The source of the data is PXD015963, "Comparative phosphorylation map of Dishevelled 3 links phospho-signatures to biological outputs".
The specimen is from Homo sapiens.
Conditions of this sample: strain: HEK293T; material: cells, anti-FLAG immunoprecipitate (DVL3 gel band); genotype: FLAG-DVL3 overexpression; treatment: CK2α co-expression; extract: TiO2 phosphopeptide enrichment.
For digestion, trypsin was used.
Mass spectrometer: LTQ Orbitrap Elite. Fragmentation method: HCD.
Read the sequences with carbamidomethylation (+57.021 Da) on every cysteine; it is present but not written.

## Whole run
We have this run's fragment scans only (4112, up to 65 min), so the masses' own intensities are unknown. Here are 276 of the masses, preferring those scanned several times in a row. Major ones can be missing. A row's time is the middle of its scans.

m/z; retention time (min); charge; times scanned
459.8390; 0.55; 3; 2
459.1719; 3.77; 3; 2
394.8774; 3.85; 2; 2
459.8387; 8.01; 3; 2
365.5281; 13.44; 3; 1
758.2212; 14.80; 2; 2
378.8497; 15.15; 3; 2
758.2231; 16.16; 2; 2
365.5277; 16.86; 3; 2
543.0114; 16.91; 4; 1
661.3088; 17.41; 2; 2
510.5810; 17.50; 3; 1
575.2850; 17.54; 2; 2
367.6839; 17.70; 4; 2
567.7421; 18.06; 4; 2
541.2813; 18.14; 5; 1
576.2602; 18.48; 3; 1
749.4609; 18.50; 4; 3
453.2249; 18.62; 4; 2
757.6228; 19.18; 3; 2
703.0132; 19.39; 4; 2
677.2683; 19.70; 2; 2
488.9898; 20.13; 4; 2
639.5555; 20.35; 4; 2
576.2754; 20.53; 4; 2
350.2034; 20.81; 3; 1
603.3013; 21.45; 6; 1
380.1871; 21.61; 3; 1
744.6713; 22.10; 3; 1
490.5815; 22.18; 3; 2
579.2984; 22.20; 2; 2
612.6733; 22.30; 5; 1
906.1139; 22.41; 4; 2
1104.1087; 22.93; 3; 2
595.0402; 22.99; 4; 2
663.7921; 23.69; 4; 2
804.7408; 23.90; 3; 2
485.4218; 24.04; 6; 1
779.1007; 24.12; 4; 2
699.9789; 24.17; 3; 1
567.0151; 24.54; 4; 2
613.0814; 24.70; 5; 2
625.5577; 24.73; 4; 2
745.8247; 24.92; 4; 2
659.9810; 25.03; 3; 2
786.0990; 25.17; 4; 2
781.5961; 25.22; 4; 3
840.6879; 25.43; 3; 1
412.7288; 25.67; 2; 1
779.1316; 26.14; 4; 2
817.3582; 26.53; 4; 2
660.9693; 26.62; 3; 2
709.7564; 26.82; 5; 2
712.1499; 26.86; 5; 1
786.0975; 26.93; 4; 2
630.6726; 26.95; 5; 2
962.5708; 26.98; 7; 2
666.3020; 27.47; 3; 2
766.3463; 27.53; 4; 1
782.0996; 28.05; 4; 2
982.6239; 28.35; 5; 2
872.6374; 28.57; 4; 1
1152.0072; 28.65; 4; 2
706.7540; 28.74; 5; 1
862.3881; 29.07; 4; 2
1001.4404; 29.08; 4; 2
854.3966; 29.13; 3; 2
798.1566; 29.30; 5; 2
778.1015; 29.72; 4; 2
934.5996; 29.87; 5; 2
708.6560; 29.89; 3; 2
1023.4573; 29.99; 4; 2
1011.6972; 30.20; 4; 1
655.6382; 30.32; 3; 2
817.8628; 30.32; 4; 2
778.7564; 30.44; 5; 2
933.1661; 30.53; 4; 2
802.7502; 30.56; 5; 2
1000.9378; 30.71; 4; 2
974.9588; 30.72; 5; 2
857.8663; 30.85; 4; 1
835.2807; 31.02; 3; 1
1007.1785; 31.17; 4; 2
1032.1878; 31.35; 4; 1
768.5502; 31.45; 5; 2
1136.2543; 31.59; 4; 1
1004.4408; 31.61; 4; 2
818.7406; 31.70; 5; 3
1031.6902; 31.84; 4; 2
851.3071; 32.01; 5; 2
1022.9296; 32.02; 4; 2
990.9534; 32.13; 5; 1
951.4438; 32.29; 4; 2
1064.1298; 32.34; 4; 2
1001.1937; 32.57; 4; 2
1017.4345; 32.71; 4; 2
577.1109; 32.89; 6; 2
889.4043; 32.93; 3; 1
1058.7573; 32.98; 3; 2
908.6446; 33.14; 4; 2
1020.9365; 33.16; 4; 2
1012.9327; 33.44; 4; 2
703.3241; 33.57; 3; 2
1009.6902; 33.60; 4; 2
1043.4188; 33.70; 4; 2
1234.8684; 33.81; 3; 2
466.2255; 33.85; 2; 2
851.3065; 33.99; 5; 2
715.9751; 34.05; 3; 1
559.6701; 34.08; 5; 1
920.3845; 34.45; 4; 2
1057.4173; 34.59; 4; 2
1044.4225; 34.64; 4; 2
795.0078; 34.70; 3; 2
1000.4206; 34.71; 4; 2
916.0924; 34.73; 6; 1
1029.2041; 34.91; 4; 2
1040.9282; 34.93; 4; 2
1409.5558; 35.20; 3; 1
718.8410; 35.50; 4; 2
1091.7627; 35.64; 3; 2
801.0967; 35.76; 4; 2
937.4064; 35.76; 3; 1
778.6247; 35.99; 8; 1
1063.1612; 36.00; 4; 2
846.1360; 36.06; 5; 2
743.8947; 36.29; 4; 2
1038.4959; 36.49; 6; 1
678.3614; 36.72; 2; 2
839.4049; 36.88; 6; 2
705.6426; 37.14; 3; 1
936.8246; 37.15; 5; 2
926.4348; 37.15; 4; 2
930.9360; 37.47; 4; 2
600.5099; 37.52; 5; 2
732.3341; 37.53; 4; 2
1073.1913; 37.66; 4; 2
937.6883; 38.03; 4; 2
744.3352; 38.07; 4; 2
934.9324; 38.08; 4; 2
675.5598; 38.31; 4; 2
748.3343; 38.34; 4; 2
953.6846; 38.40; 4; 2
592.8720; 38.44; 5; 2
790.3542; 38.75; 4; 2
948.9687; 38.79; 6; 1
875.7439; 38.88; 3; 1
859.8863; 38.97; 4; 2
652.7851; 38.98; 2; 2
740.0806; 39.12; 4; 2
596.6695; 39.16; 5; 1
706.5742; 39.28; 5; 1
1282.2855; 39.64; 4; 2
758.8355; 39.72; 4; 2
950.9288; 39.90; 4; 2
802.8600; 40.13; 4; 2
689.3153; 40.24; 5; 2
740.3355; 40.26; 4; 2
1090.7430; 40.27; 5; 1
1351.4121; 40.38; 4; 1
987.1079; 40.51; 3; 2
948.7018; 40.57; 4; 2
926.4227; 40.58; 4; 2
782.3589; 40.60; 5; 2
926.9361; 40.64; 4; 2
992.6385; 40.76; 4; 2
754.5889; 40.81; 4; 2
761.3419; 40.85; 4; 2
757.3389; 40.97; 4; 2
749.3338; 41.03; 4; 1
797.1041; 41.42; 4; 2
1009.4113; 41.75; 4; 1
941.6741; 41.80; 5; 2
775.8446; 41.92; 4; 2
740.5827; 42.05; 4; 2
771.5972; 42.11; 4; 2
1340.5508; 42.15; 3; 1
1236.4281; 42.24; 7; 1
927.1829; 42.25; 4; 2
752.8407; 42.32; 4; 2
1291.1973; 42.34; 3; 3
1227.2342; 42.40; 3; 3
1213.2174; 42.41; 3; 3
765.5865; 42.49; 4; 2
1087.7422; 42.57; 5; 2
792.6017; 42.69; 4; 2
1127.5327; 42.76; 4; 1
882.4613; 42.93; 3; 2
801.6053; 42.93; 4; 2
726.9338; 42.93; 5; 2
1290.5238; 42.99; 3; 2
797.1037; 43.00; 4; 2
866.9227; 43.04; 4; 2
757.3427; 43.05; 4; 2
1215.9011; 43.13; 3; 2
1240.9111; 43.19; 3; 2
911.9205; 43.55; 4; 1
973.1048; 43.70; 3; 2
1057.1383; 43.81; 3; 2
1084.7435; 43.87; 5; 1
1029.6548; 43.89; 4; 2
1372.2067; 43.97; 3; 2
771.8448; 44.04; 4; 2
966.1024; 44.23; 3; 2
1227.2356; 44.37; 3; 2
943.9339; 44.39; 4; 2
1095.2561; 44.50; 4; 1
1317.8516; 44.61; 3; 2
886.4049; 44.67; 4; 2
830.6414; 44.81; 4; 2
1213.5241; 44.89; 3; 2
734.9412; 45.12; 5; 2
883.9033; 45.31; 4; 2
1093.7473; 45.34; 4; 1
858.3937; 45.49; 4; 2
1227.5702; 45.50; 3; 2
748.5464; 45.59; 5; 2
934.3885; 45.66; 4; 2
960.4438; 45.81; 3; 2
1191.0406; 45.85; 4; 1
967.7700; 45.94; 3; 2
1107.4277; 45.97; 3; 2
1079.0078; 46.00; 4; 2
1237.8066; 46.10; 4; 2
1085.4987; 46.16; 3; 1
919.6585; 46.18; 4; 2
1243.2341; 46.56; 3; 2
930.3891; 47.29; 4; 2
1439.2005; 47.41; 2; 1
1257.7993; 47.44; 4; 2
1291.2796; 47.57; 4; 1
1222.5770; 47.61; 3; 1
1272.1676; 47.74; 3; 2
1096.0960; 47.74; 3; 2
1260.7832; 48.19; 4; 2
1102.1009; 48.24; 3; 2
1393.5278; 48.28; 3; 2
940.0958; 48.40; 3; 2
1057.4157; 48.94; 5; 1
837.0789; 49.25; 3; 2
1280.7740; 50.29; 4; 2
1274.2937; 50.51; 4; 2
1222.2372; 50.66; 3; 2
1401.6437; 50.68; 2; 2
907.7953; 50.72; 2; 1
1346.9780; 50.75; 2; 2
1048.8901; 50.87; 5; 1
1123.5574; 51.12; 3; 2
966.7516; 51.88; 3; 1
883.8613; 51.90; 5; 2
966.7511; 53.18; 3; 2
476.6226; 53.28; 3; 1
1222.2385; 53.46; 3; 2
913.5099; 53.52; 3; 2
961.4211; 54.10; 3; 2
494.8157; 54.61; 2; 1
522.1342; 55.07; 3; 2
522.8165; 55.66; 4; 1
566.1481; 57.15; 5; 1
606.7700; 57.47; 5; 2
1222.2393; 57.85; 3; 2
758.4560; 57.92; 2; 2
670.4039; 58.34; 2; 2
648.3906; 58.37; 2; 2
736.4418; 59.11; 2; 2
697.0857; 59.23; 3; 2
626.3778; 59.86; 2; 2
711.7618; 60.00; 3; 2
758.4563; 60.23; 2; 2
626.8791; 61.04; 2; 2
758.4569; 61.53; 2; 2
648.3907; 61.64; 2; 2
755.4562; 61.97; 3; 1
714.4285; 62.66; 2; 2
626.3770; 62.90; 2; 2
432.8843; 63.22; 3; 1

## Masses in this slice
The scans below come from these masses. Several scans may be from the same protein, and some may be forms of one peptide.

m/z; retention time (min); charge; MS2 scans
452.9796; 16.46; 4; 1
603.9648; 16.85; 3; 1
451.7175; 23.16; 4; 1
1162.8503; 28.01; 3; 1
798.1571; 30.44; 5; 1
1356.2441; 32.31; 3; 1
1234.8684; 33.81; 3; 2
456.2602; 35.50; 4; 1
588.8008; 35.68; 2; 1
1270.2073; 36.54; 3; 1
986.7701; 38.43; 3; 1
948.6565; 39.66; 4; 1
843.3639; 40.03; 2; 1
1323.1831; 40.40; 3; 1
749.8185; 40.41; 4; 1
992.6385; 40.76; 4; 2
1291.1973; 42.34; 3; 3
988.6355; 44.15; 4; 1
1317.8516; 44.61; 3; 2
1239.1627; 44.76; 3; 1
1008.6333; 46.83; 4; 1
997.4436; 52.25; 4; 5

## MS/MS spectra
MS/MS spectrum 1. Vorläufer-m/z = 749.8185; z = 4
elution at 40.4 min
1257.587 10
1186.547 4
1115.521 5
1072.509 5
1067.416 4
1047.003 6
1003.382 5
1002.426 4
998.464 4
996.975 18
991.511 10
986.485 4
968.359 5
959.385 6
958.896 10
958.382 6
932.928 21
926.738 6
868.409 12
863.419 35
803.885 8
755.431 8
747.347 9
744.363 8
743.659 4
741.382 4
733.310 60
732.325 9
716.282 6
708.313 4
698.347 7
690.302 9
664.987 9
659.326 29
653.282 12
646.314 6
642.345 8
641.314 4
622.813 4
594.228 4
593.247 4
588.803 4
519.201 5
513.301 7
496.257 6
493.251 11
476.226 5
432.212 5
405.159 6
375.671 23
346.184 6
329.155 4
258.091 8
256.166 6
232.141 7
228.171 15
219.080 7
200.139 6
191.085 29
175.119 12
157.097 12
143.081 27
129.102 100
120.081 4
Annotation:
175.12,y(1)
232.14,y(2)
346.18,y(3)
493.25,y(4)
653.28,y(5)
375.67,y(6)^2+
863.42,y(7)
432.21,y(7)^2+
991.51,y(8)
496.26,y(8)^2+
588.80,y(10)^2+
646.31,y(11)^2+
747.35,y(13)^2+
803.89,y(14)^2+
868.41,y(15)^2+
932.93,y(16)^2+
996.98,y(17)^2+
664.99,y(17)^3+
926.74,y(24)^3+
219.08,b(2)
1003.38,b(18)^2+
329.16,y(3)-NH3
476.23,y(4)-NH3
733.31,y(6)-NH3
191.09,a(2)
129.10,internal-GV-CO
157.10,internal-GV
200.14,internal-AK
228.17,internal-VK
256.17,internal-GVV
258.09,internal-PC
405.16,internal-PCF
519.20,internal-PCFN
120.08,imm. F
Shortlist:
#1 SMDDDFGVVKEEISDDNAKLPCFNGR, carrying a calcium ion in place of two protons (+37.947 Da) at an undetermined site, probability 90%
Source protein: Segment polarity protein dishevelled homolog DVL-3 (DVL3, Q92997)

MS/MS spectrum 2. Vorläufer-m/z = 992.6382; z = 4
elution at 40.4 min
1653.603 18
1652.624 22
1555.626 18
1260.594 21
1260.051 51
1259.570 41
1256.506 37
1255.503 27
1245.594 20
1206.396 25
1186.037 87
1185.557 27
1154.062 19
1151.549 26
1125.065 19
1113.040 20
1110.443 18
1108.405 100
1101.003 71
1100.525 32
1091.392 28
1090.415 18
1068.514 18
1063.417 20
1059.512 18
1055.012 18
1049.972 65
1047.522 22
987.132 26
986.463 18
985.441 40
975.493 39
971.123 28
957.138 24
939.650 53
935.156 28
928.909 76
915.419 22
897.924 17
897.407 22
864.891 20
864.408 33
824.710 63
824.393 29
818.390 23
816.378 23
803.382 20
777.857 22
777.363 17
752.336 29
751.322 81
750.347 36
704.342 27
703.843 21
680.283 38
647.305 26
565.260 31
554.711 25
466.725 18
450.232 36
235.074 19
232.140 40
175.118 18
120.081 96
Annotation:
175.12,y(1)
450.23,y(4)
565.26,y(5)
680.28,y(6)
1206.40,y(10)
647.31,b(12)^2+
703.84,b(13)^2+
777.36,b(14)^2+
928.91,b(17)^2+
985.44,b(18)^2+
1049.97,b(19)^2+
1108.41,y(10)-H3PO4
554.71,y(10)-H3PO4^2+
120.08,imm. F
704.34,b(13)^2+ isotope
Shortlist:
#1 RREPGGYDSSSTLM(ox)SSELETTS(ph)FFDS(ph)DEDDSTSR, probability 50%
#2 RREPGGYDSSSTLM(ox)SSELETT(ph)SFFDS(ph)DEDDSTSR, probability 20%
#3 RREPGGYDSSSTLM(ox)SSELET(ph)TSFFDS(ph)DEDDSTSR, probability 15%
The peaks do not settle the modification site.
Source protein: Segment polarity protein dishevelled homolog DVL-3 (DVL3, Q92997)

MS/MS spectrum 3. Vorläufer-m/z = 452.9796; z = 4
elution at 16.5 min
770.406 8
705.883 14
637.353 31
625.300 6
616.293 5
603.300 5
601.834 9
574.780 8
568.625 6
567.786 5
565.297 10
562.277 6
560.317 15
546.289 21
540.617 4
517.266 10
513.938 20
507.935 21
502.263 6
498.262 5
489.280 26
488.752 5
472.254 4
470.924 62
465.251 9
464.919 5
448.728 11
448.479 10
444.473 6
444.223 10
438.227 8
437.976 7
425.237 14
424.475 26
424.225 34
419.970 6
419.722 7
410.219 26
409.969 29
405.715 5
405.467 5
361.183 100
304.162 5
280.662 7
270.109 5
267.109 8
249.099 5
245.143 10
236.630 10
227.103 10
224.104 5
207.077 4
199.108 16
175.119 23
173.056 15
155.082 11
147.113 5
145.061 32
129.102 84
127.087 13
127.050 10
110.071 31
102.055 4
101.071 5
Annotation:
175.12,y(1)
304.16,y(2)
361.18,y(3)
489.28,y(4)
245.14,y(4)^2+
560.32,y(5)
280.66,y(5)^2+
601.83,y(11)^2+
637.35,y(12)^2+
425.24,y(12)^3+
705.88,y(13)^2+
470.92,y(13)^3+
770.41,y(14)^2+
513.94,y(14)^3+
546.29,y(15)^3+
409.97,y(15)^4+
565.30,y(16)^3+
424.23,y(16)^4+
173.06,b(2)
270.11,b(3)
574.78,b(11)^2+
625.30,b(12)^2+
472.25,y(4)-NH3
236.63,y(4)-NH3^2+
616.29,b(12)-H2O^2+
145.06,a(2)
448.48,p-H2O^4+
448.73,p-NH3^4+
127.09,internal-GP-CO
155.08,internal-GP
199.11,internal-PE-CO
227.10,internal-PE
249.10,internal-EH-H2O
267.11,internal-EH
102.06,imm. E
110.07,imm. H
410.22,y(15)^4+ isotope
424.48,y(16)^4+ isotope
Shortlist:
#1 DGPEHATRLNGTAKGER, probability 99%
Source protein: Segment polarity protein dishevelled homolog DVL-3 (DVL3, Q92997)

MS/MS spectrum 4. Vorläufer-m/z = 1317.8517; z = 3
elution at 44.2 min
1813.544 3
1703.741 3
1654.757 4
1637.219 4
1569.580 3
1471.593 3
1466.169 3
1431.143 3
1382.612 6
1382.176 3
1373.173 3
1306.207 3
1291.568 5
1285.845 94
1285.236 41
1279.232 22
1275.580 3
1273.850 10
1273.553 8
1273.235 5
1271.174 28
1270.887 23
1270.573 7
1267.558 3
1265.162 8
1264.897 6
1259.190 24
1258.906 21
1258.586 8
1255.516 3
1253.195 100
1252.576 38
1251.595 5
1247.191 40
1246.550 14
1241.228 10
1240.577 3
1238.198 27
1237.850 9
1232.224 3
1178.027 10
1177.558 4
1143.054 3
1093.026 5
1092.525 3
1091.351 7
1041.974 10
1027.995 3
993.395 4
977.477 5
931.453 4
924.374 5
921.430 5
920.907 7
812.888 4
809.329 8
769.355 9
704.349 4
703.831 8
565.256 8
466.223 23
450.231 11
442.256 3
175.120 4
Annotation:
175.12,y(1)
450.23,y(4)
565.26,y(5)
809.33,y(7)
1091.35,y(9)
442.26,b(3)
931.45,b(8)
466.22,b(8)^2+
703.83,b(13)^2+
769.36,b(14)^2+
812.89,b(15)^2+
920.91,b(17)^2+
1041.97,b(19)^2+
993.40,y(9)-H3PO4
1275.58,b(12)-H2O
Shortlist:
#1 RREPGGYDSSSTLMSSELETTS(ph)FFDS(ph)DEDDSTSR, probability 40%
#2 RREPGGYDSSSTLMSSELET(ph)TSFFDS(ph)DEDDSTSR, probability 25%
#3 RREPGGYDSSSTLMSSELETT(ph)SFFDS(ph)DEDDSTSR, probability 20%
The peaks do not settle the modification site.
Source protein: Segment polarity protein dishevelled homolog DVL-3 (DVL3, Q92997)

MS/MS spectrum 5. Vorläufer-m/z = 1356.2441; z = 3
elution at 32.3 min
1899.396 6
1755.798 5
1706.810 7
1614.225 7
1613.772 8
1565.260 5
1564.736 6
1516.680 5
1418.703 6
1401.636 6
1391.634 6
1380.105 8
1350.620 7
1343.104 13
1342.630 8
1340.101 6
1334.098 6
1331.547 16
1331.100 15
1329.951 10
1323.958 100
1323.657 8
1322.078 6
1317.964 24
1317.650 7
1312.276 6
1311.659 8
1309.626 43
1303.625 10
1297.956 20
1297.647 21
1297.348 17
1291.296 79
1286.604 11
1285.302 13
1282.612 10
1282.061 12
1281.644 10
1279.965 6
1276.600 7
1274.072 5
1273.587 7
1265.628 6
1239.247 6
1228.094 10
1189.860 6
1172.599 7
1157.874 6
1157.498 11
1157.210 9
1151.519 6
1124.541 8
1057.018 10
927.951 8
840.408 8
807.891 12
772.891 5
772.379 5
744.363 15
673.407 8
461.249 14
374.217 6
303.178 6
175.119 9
Annotation:
175.12,y(1)
303.18,y(2)
374.22,y(3)
461.25,y(4)
673.41,y(6)
840.41,y(7)
744.36,b(8)
1309.63,b(13)
772.38,b(15)^2+
807.89,b(16)^2+
1303.63,y(12)-H3PO4
1282.06,y(24)-H3PO4^2+
927.95,b(20)-H3PO4^2+
1281.64,a(13)
Shortlist:
#1 TGGIGDSRPPSFHPHAGGGS(ph)QENLDNDTETDS(ph)LVSAQR, probability 35%
#2 TGGIGDSRPPSFHPHAGGGSQENLDNDTET(ph)DS(ph)LVSAQR, probability 30%
#3 TGGIGDSRPPSFHPHAGGGSQENLDNDT(ph)ETDS(ph)LVSAQR, probability 10%
#4 TGGIGDSRPPSFHPHAGGGS(ph)QENLDNDTET(ph)DSLVSAQR, probability 5%
The peaks do not settle the modification site.
Source protein: Segment polarity protein dishevelled homolog DVL-3 (DVL3, Q92997), if the peptide is right

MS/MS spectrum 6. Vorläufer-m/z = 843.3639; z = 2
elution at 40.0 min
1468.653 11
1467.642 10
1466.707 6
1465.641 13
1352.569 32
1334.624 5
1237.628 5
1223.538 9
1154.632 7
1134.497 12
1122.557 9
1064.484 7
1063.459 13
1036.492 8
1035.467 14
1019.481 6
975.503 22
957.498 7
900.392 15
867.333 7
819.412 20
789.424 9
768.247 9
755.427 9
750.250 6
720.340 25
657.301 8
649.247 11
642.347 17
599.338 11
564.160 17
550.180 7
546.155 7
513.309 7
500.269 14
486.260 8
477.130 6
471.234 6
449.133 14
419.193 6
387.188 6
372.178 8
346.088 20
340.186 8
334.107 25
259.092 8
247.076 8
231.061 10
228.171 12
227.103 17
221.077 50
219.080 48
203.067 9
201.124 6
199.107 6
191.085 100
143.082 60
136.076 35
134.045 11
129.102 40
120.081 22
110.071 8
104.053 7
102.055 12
Annotation:
134.05,y(1)
221.08,y(2)
720.34,y(6)
819.41,y(7)
975.50,y(9)
1122.56,y(10)
1467.64,y(13)
219.08,b(2)
334.11,b(3)
449.13,b(4)
564.16,b(5)
768.25,b(7)
867.33,b(8)
1223.54,b(11)
1352.57,b(12)
1465.64,b(13)
203.07,y(2)-H2O
957.50,y(9)-H2O
1334.62,y(12)-H2O
546.16,b(5)-H2O
750.25,b(7)-H2O
191.09,a(2)
201.12,internal-IS
228.17,internal-VK
231.06,internal-DD
247.08,internal-MD
259.09,internal-EE
346.09,internal-DDD
372.18,internal-EEI
387.19,internal-KEE
419.19,internal-DFGV
477.13,internal-MDDD
500.27,internal-KEEI
102.06,imm. E
104.05,imm. M
120.08,imm. F
1468.65,y(13) isotope
Shortlist:
#1 SMDDDFGVVKEEISD, probability 99%
Source protein: Segment polarity protein dishevelled homolog DVL-3 (DVL3, Q92997)

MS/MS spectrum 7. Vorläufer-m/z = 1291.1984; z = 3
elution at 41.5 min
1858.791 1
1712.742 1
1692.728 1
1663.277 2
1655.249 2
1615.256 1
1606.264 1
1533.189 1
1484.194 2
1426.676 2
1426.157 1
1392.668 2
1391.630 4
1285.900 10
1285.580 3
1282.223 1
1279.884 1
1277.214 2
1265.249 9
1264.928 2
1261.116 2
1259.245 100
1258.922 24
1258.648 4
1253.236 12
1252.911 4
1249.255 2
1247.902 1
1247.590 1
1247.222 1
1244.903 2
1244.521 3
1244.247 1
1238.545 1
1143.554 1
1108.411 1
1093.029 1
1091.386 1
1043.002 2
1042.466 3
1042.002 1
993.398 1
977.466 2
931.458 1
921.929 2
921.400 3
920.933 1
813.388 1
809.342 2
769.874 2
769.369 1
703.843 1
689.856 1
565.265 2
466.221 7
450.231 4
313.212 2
Annotation:
450.23,y(4)
565.27,y(5)
809.34,y(7)
1091.39,y(9)
313.21,b(2)
931.46,b(8)
466.22,b(8)^2+
703.84,b(13)^2+
769.37,b(14)^2+
920.93,b(17)^2+
977.47,b(18)^2+
1042.00,b(19)^2+
993.40,y(9)-H3PO4
1108.41,y(10)-H3PO4
769.87,b(14)^2+ isotope
Shortlist:
#1 RREPGGYDSSSTLMSSELETTSFFDS(ph)DEDDSTSR, probability 80%
#2 RREPGGYDSSSTLMSSELETTS(ph)FFDSDEDDSTSR, probability 5%
The peaks do not settle the modification site.
Source protein: Segment polarity protein dishevelled homolog DVL-3 (DVL3, Q92997)

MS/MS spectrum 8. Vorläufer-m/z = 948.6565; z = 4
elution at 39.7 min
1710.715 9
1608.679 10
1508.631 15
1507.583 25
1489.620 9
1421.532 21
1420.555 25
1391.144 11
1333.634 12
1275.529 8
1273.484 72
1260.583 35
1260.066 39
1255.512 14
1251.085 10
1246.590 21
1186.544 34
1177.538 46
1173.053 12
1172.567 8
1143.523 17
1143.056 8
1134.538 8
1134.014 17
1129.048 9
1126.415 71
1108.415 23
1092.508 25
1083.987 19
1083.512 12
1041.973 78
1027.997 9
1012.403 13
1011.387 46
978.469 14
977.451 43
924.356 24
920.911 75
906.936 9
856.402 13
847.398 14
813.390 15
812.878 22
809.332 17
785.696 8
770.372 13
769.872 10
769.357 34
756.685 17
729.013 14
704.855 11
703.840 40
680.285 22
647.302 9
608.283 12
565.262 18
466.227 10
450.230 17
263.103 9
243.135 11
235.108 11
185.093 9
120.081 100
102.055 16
Annotation:
450.23,y(4)
565.26,y(5)
680.29,y(6)
809.33,y(7)
924.36,y(8)
1011.39,y(9)
1126.42,y(10)
1273.48,y(11)
1420.56,y(12)
1507.58,y(13)
466.23,b(8)^2+
647.30,b(12)^2+
703.84,b(13)^2+
769.36,b(14)^2+
812.88,b(15)^2+
856.40,b(16)^2+
920.91,b(17)^2+
977.45,b(18)^2+
1041.97,b(19)^2+
1092.51,b(20)^2+
1186.54,b(22)^2+
1260.07,b(23)^2+
1391.14,b(25)^2+
1108.42,y(10)-H2O
847.40,b(16)-H2O^2+
1083.51,b(20)-H2O^2+
1083.99,b(20)-NH3^2+
1134.01,b(21)-H2O^2+
1177.54,b(22)-H2O^2+
1251.09,b(23)-H2O^2+
235.11,internal-SF
243.14,internal-EL
263.10,internal-FD
102.06,imm. E
120.08,imm. F
Shortlist:
#1 RREPGGYDSSSTLMSSELETTSFFDSDEDDSTSR, probability 99%
Source protein: Segment polarity protein dishevelled homolog DVL-3 (DVL3, Q92997)

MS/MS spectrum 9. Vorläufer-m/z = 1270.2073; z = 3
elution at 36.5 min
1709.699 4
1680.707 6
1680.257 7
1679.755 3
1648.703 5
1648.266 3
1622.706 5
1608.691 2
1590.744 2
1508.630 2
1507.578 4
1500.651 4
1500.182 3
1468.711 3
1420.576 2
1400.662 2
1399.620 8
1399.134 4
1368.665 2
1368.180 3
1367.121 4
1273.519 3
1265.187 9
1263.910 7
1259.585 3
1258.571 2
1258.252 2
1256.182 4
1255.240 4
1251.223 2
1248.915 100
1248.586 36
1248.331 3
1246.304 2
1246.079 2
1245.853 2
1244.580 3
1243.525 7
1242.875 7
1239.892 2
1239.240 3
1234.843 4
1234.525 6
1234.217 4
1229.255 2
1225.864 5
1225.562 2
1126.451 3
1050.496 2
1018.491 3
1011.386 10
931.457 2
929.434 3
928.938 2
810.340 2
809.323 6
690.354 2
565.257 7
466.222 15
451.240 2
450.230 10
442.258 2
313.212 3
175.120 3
Annotation:
175.12,y(1)
450.23,y(4)
565.26,y(5)
809.32,y(7)
1011.39,y(9)
1420.58,y(12)
1507.58,y(13)
1709.70,y(15)
313.21,b(2)
442.26,b(3)
466.22,b(8)^2+
1399.13,b(25)^2+
1622.71,b(15)-H2O
Shortlist:
#1 RREPGGYDSSSTLM(ox)SSELETTSFFDSDEDDSTSR selected as M+1, probability 90%
Source protein: Segment polarity protein dishevelled homolog DVL-3 (DVL3, Q92997)

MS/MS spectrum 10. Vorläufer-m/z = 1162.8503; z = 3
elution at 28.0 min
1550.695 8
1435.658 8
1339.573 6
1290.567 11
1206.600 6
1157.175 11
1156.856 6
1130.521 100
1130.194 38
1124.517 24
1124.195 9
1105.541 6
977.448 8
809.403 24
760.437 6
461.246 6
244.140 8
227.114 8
Annotation:
461.25,y(4)
760.44,y(7)
1105.54,y(10)
1206.60,y(11)
1435.66,y(13)
1550.70,y(14)
1339.57,y(25)^2+
244.14,b(2)
809.40,b(7)
1290.57,y(25)-H3PO4^2+
227.11,b(2)-NH3
977.45,b(19)-H3PO4^2+
1130.19,p-H3PO4^3+
1156.86,p-H2O^3+
1157.18,p-NH3^3+
1130.52,p-H3PO4^3+ isotope
Shortlist:
#1 SRPPSFHPHAGGGS(ph)QENLDNDTETDSLVSAQR, probability 90%
Source protein: Segment polarity protein dishevelled homolog DVL-3 (DVL3, Q92997)

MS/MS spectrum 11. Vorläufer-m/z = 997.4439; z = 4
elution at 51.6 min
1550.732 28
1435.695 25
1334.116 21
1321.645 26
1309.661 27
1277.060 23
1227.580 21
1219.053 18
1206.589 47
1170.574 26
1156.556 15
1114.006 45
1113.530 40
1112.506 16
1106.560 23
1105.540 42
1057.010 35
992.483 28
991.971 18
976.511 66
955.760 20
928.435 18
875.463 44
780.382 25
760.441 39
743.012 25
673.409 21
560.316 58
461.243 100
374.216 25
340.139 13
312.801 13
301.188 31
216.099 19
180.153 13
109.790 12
Annotation:
374.22,y(3)
461.24,y(4)
560.32,y(5)
673.41,y(6)
760.44,y(7)
875.46,y(8)
976.51,y(9)
1105.54,y(10)
1206.59,y(11)
1321.65,y(12)
1435.70,y(13)
216.10,b(3)
1219.05,b(24)^2+
991.97,b(21)-H3PO4^2+
1113.53,b(23)-H3PO4^2+
1227.58,b(25)-H3PO4^2+
Shortlist:
#1 TGGIGDS(ph)RPPSFHPHAGGGSQENLDNDTETDSLVSAQR, probability 35%
#2 TGGIGDSRPPS(ph)FHPHAGGGSQENLDNDTETDSLVSAQR, probability 35%
#3 TGGIGDSRPPSFHPHAGGGS(ph)QENLDNDTETDSLVSAQR, probability 15%
The peaks do not settle the modification site.
Source protein: Segment polarity protein dishevelled homolog DVL-3 (DVL3, Q92997)

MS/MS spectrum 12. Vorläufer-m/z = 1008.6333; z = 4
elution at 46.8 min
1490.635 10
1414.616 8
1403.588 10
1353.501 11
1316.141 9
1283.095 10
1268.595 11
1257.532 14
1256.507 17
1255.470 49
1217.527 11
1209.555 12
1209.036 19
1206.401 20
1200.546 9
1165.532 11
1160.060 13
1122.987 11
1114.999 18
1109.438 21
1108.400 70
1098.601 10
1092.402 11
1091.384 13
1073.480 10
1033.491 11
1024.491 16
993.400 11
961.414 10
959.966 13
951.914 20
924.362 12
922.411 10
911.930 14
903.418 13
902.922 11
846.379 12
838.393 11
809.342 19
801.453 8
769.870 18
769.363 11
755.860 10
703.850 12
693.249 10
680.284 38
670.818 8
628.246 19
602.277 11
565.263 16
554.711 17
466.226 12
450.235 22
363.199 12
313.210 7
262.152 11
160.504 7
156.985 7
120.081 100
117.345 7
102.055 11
Annotation:
262.15,y(2)
363.20,y(3)
450.24,y(4)
565.26,y(5)
680.28,y(6)
809.34,y(7)
924.36,y(8)
1206.40,y(10)
313.21,b(2)
466.23,b(8)^2+
703.85,b(13)^2+
769.36,b(14)^2+
993.40,y(9)-H3PO4
1108.40,y(10)-H3PO4
554.71,y(10)-H3PO4^2+
1255.47,y(11)-H3PO4
628.25,y(11)-H3PO4^2+
951.91,b(17)-H3PO4^2+
1217.53,b(22)-H3PO4^2+
1257.53,b(22)-H2O^2+
102.06,imm. E
120.08,imm. F
769.87,b(14)^2+ isotope
Shortlist:
#1 RREPGGYDSSSTLMS(ph)S(ph)ELETTSFFDS(ph)DEDDSTSR, probability 20%
#2 RREPGGYDSSSTLMSS(ph)ELETTS(ph)FFDS(ph)DEDDSTSR, probability 15%
#3 RREPGGYDSSSTLMSS(ph)ELET(ph)TSFFDS(ph)DEDDSTSR, probability 15%
#4 RREPGGYDSSSTLMSS(ph)ELETT(ph)SFFDS(ph)DEDDSTSR, probability 10%
The peaks do not settle the modification site.
Source protein: Segment polarity protein dishevelled homolog DVL-3 (DVL3, Q92997), if the peptide is right

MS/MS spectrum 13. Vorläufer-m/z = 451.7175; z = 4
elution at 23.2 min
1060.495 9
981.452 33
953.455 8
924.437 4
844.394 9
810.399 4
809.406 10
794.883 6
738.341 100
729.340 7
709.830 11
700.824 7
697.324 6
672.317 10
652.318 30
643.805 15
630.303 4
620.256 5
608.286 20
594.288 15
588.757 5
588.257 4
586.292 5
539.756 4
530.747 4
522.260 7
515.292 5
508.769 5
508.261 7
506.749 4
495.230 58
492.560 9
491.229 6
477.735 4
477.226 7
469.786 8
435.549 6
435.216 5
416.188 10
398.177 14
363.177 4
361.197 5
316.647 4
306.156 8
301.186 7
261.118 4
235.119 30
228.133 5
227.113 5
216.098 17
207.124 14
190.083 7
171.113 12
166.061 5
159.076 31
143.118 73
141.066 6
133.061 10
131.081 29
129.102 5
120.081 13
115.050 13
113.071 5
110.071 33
Annotation:
133.06,y(2)
190.08,y(3)
261.12,y(4)
398.18,y(5)
495.23,y(6)
316.65,y(7)^2+
1060.50,y(11)
530.75,y(11)^2+
652.32,y(13)^2+
435.22,y(13)^3+
709.83,y(14)^2+
738.34,y(15)^2+
492.56,y(15)^3+
794.88,y(16)^2+
159.08,b(2)
216.10,b(3)
588.26,b(7)
115.05,y(2)-H2O
643.81,y(13)-NH3^2+
700.82,y(14)-H2O^2+
729.34,y(15)-H2O^2+
141.07,b(2)-H2O
131.08,a(2)
143.12,internal-GI-CO
171.11,internal-GI
207.12,internal-HP-CO
228.13,internal-GGI
235.12,internal-HP
306.16,internal-PHA
363.18,internal-PHAG
416.19,internal-GDSR
110.07,imm. H
120.08,imm. F
435.55,y(13)^3+ isotope
Shortlist:
#1 TGGIGDSRPPSFHPHAGGG, probability 99%
Source protein: Segment polarity protein dishevelled homolog DVL-3 (DVL3, Q92997)

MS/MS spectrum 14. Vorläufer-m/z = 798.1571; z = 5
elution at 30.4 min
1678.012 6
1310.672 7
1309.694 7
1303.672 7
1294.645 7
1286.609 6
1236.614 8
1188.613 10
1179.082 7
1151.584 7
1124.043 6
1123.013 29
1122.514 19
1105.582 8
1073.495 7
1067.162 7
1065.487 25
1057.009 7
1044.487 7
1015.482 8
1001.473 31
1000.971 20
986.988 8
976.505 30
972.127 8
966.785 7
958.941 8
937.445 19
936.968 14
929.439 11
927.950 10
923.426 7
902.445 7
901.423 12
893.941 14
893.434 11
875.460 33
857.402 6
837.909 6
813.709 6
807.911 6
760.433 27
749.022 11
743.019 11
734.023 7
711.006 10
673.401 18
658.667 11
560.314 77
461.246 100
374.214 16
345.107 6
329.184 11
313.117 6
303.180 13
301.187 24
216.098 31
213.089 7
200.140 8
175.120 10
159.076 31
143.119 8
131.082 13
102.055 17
Annotation:
175.12,y(1)
303.18,y(2)
374.21,y(3)
461.25,y(4)
560.31,y(5)
673.40,y(6)
760.43,y(7)
875.46,y(8)
976.51,y(9)
159.08,b(2)
216.10,b(3)
329.18,b(4)
893.43,b(19)^2+
1000.97,b(21)^2+
1065.49,b(22)^2+
1122.51,b(23)^2+
927.95,b(20)-H2O^2+
131.08,a(2)
301.19,a(4)
345.11,internal-DND
102.06,imm. E
893.94,b(19)^2+ isotope
1001.47,b(21)^2+ isotope
1123.01,b(23)^2+ isotope
Shortlist:
#1 TGGIGDSRPPSFHPHAGGGSQENLDNDT(ph)ETDSLVSAQR, probability 90%
Source protein: Segment polarity protein dishevelled homolog DVL-3 (DVL3, Q92997)

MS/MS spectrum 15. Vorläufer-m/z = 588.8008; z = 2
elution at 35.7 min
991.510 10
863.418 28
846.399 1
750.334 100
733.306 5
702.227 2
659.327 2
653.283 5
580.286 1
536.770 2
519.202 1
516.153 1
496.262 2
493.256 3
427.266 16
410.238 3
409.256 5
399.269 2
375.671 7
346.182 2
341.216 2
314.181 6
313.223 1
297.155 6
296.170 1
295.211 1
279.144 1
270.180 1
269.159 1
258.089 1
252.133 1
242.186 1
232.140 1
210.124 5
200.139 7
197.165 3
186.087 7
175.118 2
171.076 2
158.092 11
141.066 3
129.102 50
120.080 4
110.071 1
Relative to scan 1, the neutral mass is about 1819.66 Da lighter. Shared peaks include scan 1's y(2), y(3), y(4), y(5), y(6)^2+, y(7), y(8) and y(8)^2+.
Annotation:
175.12,y(1)
232.14,y(2)
346.18,y(3)
493.26,y(4)
653.28,y(5)
750.33,y(6)
375.67,y(6)^2+
863.42,y(7)
991.51,y(8)
496.26,y(8)^2+
186.09,b(2)
314.18,b(3)
427.27,b(4)
733.31,y(6)-NH3
846.40,y(7)-NH3
296.17,b(3)-H2O
297.16,b(3)-NH3
409.26,b(4)-H2O
410.24,b(4)-NH3
158.09,a(2)
399.27,a(4)
580.29,p-NH3^2+
200.14,internal-AK
242.19,internal-KL
258.09,internal-PC
313.22,internal-AKL
519.20,internal-PCFN
120.08,imm. F
Shortlist:
#1 NAKLPCFNGR, probability 99%
Source protein: Segment polarity protein dishevelled homolog DVL-3 (DVL3, Q92997) (or a close relative)

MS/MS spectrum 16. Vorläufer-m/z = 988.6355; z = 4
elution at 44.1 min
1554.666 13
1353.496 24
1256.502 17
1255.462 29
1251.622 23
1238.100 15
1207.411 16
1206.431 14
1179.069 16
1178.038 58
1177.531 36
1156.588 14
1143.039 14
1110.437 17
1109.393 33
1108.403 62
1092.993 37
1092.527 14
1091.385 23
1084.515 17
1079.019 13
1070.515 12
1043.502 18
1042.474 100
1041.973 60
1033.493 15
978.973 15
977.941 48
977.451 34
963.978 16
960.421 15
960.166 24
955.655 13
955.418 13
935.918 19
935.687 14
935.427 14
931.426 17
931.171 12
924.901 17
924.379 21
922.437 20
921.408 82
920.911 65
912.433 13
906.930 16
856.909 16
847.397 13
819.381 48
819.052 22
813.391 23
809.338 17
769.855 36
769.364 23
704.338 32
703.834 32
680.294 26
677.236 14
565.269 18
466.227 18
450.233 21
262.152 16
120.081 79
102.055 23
Compared with scan 8, this peptide measures about 159.92 Da heavier. Recurring here: that scan's b(14)^2+, b(17)^2+, b(18)^2+, b(19)^2+, y(4), y(5), y(6) and y(7).
Annotation:
262.15,y(2)
450.23,y(4)
565.27,y(5)
680.29,y(6)
809.34,y(7)
677.24,y(11)^2+
931.43,b(8)
466.23,b(8)^2+
703.83,b(13)^2+
769.36,b(14)^2+
920.91,b(17)^2+
977.45,b(18)^2+
1041.97,b(19)^2+
1143.04,b(21)^2+
1108.40,y(10)-H3PO4
1255.46,y(11)-H3PO4
847.40,b(16)-H2O^2+
1177.53,b(22)-H3PO4^2+
102.06,imm. E
120.08,imm. F
704.34,b(13)^2+ isotope
921.41,b(17)^2+ isotope
1042.47,b(19)^2+ isotope
1178.04,b(22)-H3PO4^2+ isotope
Shortlist:
#1 RREPGGYDSSSTLMSSELETTS(ph)FFDS(ph)DEDDSTSR, probability 60%
#2 RREPGGYDSSSTLMSSELETT(ph)SFFDS(ph)DEDDSTSR, probability 15%
#3 RREPGGYDSSSTLMSSELET(ph)TSFFDS(ph)DEDDSTSR, probability 10%
The peaks do not settle the modification site.
Source protein: Segment polarity protein dishevelled homolog DVL-3 (DVL3, Q92997)

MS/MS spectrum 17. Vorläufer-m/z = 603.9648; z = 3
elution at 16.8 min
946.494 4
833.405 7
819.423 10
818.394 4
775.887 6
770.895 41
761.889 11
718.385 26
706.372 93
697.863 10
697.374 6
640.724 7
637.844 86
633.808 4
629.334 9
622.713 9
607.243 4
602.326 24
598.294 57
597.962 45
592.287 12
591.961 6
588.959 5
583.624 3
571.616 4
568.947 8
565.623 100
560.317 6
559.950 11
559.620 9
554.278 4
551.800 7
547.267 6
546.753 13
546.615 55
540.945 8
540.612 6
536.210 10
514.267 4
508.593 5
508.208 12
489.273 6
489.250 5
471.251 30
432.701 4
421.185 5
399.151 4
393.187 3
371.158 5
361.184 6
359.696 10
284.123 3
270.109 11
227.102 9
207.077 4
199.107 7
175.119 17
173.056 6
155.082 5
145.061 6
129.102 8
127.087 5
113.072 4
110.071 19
Relative to scan 3, the neutral mass is about 0.98 Da heavier. Shared peaks include scan 3's b(2), b(3), y(1), y(3), y(4) and y(5). Shifted by that mass, divided by the ion's charge: that scan's y(11)^2+ to 602.33, y(12)^2+ to 637.84, y(13)^2+ to 706.37, y(14)^2+ to 770.90, y(14)^3+ to 514.27.
Annotation:
175.12,y(1)
361.18,y(3)
489.27,y(4)
560.32,y(5)
718.39,y(7)
359.70,y(7)^2+
833.41,y(8)
946.49,y(9)
551.80,y(10)^2+
602.33,y(11)^2+
637.84,y(12)^2+
706.37,y(13)^2+
770.90,y(14)^2+
514.27,y(14)^3+
819.42,y(15)^2+
546.62,y(15)^3+
565.62,y(16)^3+
173.06,b(2)
270.11,b(3)
399.15,b(4)
536.21,b(5)
607.24,b(6)
432.70,b(8)^2+
489.25,b(9)^2+
546.75,b(10)^2+
818.39,b(16)^2+
629.33,y(12)-NH3^2+
697.37,y(13)-H2O^2+
697.86,y(13)-NH3^2+
761.89,y(14)-H2O^2+
145.06,a(2)
371.16,a(4)
597.96,p-H2O^3+
598.29,p-NH3^3+
127.09,internal-GP-CO
155.08,internal-GP
199.11,internal-PE-CO
227.10,internal-PE
284.12,internal-GPE
421.19,internal-GPEH
110.07,imm. H
Shortlist:
#1 DGPEHATRLN(deam)GTAKGER, probability 99%
Source protein: Segment polarity protein dishevelled homolog DVL-3 (DVL3, Q92997)

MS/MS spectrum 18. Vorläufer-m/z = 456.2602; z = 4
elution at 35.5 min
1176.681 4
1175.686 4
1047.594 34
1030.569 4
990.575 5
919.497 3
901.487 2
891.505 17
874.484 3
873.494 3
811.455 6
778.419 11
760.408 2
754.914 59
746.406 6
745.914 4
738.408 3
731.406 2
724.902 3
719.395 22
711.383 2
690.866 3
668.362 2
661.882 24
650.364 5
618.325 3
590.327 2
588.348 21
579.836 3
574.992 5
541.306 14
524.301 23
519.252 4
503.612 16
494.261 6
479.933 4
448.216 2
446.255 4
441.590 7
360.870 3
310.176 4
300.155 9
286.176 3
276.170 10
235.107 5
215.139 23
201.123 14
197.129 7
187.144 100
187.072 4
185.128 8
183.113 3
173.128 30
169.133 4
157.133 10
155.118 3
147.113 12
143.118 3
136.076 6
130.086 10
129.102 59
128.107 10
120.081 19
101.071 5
Annotation:
147.11,y(1)
310.18,y(2)
494.26,y(4)
650.36,y(5)
778.42,y(6)
891.51,y(7)
446.26,y(7)^2+
990.58,y(8)
1047.59,y(9)
524.30,y(9)^2+
1175.69,y(10)
588.35,y(10)^2+
661.88,y(11)^2+
441.59,y(11)^3+
719.40,y(12)^2+
479.93,y(12)^3+
754.91,y(13)^2+
503.61,y(13)^3+
811.46,y(14)^2+
541.31,y(14)^3+
574.99,y(15)^3+
201.12,b(2)
129.10,y(1)-H2O
130.09,y(1)-NH3
760.41,y(6)-H2O
873.49,y(7)-H2O
874.48,y(7)-NH3
1030.57,y(9)-NH3
579.84,y(10)-NH3^2+
745.91,y(13)-H2O^2+
746.41,y(13)-NH3^2+
183.11,b(2)-H2O
173.13,a(2)
157.13,internal-LA-CO
185.13,internal-LA
187.07,internal-AD
187.14,internal-TL-CO
197.13,internal-TL-H2O
215.14,internal-TL
276.17,internal-FK
286.18,internal-TLA
300.16,internal-LAD
448.22,internal-DFKG
101.07,imm. Q
120.08,imm. F
136.08,imm. Y
1176.68,y(10) isotope
Shortlist:
#1 VTLADFKGVLQRPSYK, probability 99%
Source protein: Segment polarity protein dishevelled homolog DVL-3 (DVL3, Q92997)

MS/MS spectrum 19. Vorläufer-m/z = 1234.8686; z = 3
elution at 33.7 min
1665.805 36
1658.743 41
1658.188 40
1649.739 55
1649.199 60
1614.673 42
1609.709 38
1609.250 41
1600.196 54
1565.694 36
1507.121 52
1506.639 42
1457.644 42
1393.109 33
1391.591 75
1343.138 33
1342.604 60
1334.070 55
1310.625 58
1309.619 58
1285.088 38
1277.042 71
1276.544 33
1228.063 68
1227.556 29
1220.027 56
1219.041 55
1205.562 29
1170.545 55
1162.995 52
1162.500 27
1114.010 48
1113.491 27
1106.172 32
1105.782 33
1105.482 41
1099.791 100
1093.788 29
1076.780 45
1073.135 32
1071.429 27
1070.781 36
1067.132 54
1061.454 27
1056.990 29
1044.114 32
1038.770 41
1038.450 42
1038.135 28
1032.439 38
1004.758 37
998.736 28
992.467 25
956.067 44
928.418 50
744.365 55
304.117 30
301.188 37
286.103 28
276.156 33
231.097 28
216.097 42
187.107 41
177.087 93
Compared with scan 14, the neutral mass is about 284.17 Da lighter. The peaks in common include scan 14's b(3). Moved by the same mass: scan 14's y(4) to 177.09 (y(2) here), y(5) to 276.16 (y(3) here).
Annotation:
177.09,y(2)
276.16,y(3)
216.10,b(3)
744.37,b(8)
1309.62,b(13)
1105.48,b(22)^2+
1162.50,b(23)^2+
1219.04,b(24)^2+
1276.54,b(25)^2+
1334.07,y(26)-H3PO4^2+
1032.44,b(21)-NH3^2+
1227.56,b(25)-H3PO4^2+
286.10,internal-TDS-H2O
304.12,internal-TDS
1163.00,b(23)^2+ isotope
1228.06,b(25)-H3PO4^2+ isotope
1277.04,b(25)^2+ isotope
1310.63,b(13) isotope
Shortlist:
#1 TGGIGDSRPPSFHPHAGGGS(ph)QENLDNDTETDSLVSA, probability 85%
Source protein: Segment polarity protein dishevelled homolog DVL-3 (DVL3, Q92997)

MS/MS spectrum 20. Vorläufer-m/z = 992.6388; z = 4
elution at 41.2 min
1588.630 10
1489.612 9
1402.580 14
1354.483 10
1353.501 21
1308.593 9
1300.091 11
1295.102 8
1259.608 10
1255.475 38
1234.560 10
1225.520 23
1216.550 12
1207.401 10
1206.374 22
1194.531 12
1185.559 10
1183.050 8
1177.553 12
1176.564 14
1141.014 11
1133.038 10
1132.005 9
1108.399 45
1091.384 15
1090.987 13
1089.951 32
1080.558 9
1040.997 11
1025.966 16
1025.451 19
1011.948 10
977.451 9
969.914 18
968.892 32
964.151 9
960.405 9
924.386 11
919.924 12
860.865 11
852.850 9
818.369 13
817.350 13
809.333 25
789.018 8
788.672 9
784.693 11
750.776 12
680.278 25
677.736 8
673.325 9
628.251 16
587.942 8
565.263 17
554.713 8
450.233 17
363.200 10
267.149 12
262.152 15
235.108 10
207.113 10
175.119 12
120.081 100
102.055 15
Annotation:
175.12,y(1)
262.15,y(2)
363.20,y(3)
450.23,y(4)
565.26,y(5)
680.28,y(6)
809.33,y(7)
1206.37,y(10)
750.78,y(12)^2+
817.35,b(14)^2+
860.87,b(15)^2+
968.89,b(17)^2+
1025.45,b(18)^2+
1089.95,b(19)^2+
1108.40,y(10)-H3PO4
554.71,y(10)-H3PO4^2+
1255.48,b(11)-NH3
628.25,b(11)-NH3^2+
1225.52,b(22)-H2O^2+
207.11,internal-SF-CO
235.11,internal-SF
102.06,imm. E
120.08,imm. F
Shortlist:
#1 RREPGGY(ph)DSSSTLM(ox)SSELETTSFFDS(ph)DEDDSTSR, probability 35%
#2 RREPGGYDSSS(ph)TLM(ox)SSELETTSFFDS(ph)DEDDSTSR, probability 10%
#3 RREPGGYDSSST(ph)LM(ox)SSELETTSFFDS(ph)DEDDSTSR, probability 10%
#4 RREPGGYDSS(ph)STLM(ox)SSELETTSFFDS(ph)DEDDSTSR, probability 10%
The peaks do not settle the modification site.
Source protein: Segment polarity protein dishevelled homolog DVL-3 (DVL3, Q92997), if the peptide is right

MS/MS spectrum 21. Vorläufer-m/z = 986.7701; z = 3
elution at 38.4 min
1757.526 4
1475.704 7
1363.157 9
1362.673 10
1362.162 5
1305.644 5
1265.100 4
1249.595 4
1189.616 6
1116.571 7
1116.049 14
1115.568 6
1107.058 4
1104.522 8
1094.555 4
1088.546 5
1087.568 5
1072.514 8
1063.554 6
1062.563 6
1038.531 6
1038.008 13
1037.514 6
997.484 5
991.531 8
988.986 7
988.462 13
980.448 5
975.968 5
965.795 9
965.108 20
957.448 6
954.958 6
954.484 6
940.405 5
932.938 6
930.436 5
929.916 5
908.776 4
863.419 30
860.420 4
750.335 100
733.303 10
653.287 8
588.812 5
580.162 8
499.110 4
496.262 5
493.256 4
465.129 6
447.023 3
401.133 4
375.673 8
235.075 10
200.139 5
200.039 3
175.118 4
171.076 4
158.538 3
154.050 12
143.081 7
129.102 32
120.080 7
Compared with scan 1, this peptide measures about 37.96 Da lighter. Shared peaks include scan 1's y(4), y(5), y(6)^2+, y(7), y(8), y(8)^2+, y(10)^2+ and y(16)^2+.
Annotation:
175.12,y(1)
493.26,y(4)
653.29,y(5)
750.34,y(6)
375.67,y(6)^2+
863.42,y(7)
991.53,y(8)
496.26,y(8)^2+
1062.56,y(9)
588.81,y(10)^2+
932.94,y(16)^2+
733.30,y(6)-NH3
1475.70,y(13)-H2O
988.46,y(17)-NH3^2+
1037.51,y(18)-H2O^2+
1038.01,y(18)-NH3^2+
1115.57,y(20)-H2O^2+
1116.05,y(20)-NH3^2+
940.41,b(17)-NH3^2+
200.14,internal-AK
120.08,imm. F
Shortlist:
#1 SMDDDFGVVKEEISDDNAKLPCFNGR, probability 90%
Source protein: Segment polarity protein dishevelled homolog DVL-3 (DVL3, Q92997)

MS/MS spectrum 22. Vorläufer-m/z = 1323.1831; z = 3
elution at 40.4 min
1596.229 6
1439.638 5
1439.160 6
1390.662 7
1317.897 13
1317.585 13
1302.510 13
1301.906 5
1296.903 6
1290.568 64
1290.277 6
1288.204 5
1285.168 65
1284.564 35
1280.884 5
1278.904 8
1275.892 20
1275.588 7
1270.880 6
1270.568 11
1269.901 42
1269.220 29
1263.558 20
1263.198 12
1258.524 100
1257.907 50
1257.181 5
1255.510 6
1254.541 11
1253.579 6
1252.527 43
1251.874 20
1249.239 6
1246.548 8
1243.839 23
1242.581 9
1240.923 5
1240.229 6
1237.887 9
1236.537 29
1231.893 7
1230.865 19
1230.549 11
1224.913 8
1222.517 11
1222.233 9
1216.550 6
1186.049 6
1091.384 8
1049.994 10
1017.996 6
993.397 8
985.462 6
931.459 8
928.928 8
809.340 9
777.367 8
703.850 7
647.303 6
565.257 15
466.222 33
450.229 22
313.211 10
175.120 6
Annotation:
175.12,y(1)
450.23,y(4)
565.26,y(5)
809.34,y(7)
313.21,b(2)
931.46,b(8)
466.22,b(8)^2+
647.30,b(12)^2+
703.85,b(13)^2+
777.37,b(14)^2+
928.93,b(17)^2+
985.46,b(18)^2+
1049.99,b(19)^2+
993.40,y(9)-H3PO4
1275.59,b(12)-H2O
Shortlist:
#1 RREPGGYDSSSTLM(ox)SSELETTS(ph)FFDS(ph)DEDDSTSR, probability 35%
#2 RREPGGYDSSSTLM(ox)SSELET(ph)TSFFDS(ph)DEDDSTSR, probability 20%
#3 RREPGGYDSSSTLM(ox)SSELETT(ph)SFFDS(ph)DEDDSTSR, probability 20%
The peaks do not settle the modification site.
Source protein: Segment polarity protein dishevelled homolog DVL-3 (DVL3, Q92997), if the peptide is right

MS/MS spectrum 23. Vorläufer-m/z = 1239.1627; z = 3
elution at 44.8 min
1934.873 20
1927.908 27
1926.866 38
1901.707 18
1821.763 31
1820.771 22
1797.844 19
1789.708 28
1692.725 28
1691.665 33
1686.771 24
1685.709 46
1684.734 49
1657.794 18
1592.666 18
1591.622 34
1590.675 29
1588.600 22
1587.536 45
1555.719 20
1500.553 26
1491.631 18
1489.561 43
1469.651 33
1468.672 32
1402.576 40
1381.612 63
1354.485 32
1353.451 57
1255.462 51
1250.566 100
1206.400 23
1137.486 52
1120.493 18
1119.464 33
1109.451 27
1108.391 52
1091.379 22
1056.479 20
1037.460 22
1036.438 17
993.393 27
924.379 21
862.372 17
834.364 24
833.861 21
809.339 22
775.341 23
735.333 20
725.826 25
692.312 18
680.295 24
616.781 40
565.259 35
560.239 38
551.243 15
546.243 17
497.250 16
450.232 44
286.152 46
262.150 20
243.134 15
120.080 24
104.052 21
Against scan 8, the neutral mass is about 76.13 Da lighter. Recurring here: that scan's y(4), y(5), y(6) and y(7).
Annotation:
262.15,y(2)
450.23,y(4)
565.26,y(5)
680.30,y(6)
809.34,y(7)
1206.40,y(10)
1353.45,y(11)
1587.54,y(13)
286.15,b(2)
497.25,b(5)
775.34,b(7)
862.37,b(8)
1036.44,b(10)
1137.49,b(11)
1250.57,b(12)
1381.61,b(13)
1684.73,b(16)
1926.87,b(18)
993.39,y(9)-H3PO4
1108.39,y(10)-H3PO4
1255.46,y(11)-H3PO4
1489.56,y(13)-H3PO4
1691.67,y(15)-H3PO4
1119.46,b(11)-H2O
560.24,b(11)-H2O^2+
616.78,b(12)-H2O^2+
725.83,b(14)-H2O^2+
833.86,b(16)-H2O^2+
243.13,internal-EL
104.05,imm. M
120.08,imm. F
834.36,b(16)-H2O^2+ isotope
Shortlist:
#1 REPGGYDSSSTLMSSELETTSFFDS(ph)DEDDSTSR, probability 99%
Source protein: Segment polarity protein dishevelled homolog DVL-3 (DVL3, Q92997)

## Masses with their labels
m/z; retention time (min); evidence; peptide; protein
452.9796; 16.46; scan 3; DGPEHATRLNGTAKGER; DVL3
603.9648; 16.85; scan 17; DGPEHATRLN(deam)GTAKGER; DVL3
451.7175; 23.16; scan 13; TGGIGDSRPPSFHPHAGGG; DVL3
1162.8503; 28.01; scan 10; SRPPSFHPHAGGGS(ph)QENLDNDTETDSLVSAQR; DVL3
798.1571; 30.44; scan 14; TGGIGDSRPPSFHPHAGGGSQENLDNDT(ph)ETDSLVSAQR; DVL3
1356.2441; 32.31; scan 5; TGGIGDSRPPSFHPHAGGGS(ph)QENLDNDTETDS(ph)LVSAQR (only a guess); DVL3, if the peptide is right
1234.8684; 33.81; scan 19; TGGIGDSRPPSFHPHAGGGS(ph)QENLDNDTETDSLVSA; DVL3
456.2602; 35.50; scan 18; VTLADFKGVLQRPSYK; DVL3
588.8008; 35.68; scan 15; NAKLPCFNGR; DVL3 (or a close relative)
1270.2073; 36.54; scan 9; RREPGGYDSSSTLM(ox)SSELETTSFFDSDEDDSTSR selected as M+1; DVL3
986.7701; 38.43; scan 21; SMDDDFGVVKEEISDDNAKLPCFNGR; DVL3
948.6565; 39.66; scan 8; RREPGGYDSSSTLMSSELETTSFFDSDEDDSTSR; DVL3
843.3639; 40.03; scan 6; SMDDDFGVVKEEISD; DVL3
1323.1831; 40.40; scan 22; RREPGGYDSSSTLM(ox)SSELETTS(ph)FFDS(ph)DEDDSTSR (only a guess); DVL3, if the peptide is right
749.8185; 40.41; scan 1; SMDDDFGVVKEEISDDNAKLPCFNGR with a calcium ion in place of two protons (+37.947 Da) (unlocalised); DVL3
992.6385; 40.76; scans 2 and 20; RREPGGYDSSSTLM(ox)SSELETTS(ph)FFDS(ph)DEDDSTSR (site uncertain); DVL3
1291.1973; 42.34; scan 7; RREPGGYDSSSTLMSSELETTSFFDS(ph)DEDDSTSR (site uncertain); DVL3
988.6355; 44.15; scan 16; RREPGGYDSSSTLMSSELETTS(ph)FFDS(ph)DEDDSTSR (site uncertain); DVL3
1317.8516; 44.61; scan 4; RREPGGYDSSSTLMSSELETTS(ph)FFDS(ph)DEDDSTSR (site uncertain); DVL3
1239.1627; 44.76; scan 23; REPGGYDSSSTLMSSELETTSFFDS(ph)DEDDSTSR; DVL3
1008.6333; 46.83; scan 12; RREPGGYDSSSTLMS(ph)S(ph)ELETTSFFDS(ph)DEDDSTSR (only a guess); DVL3, if the peptide is right
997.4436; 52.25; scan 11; TGGIGDS(ph)RPPSFHPHAGGGSQENLDNDTETDSLVSAQR (site uncertain); DVL3

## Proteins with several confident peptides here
- Scans 1, 2, 3, 4, 6, 7, 8, 9, 10, 11, 13, 14, 15, 16, 17, 18, 19, 21 and 23: 11 peptides of Segment polarity protein dishevelled homolog DVL-3 (DVL3, Q92997). These scans cover residues 28-43, 48-73, 106-143 and 150-200 of its 716 residues. 1 of the peptides could also come from a close relative. Scans 5, 12, 20 and 22 may belong here too.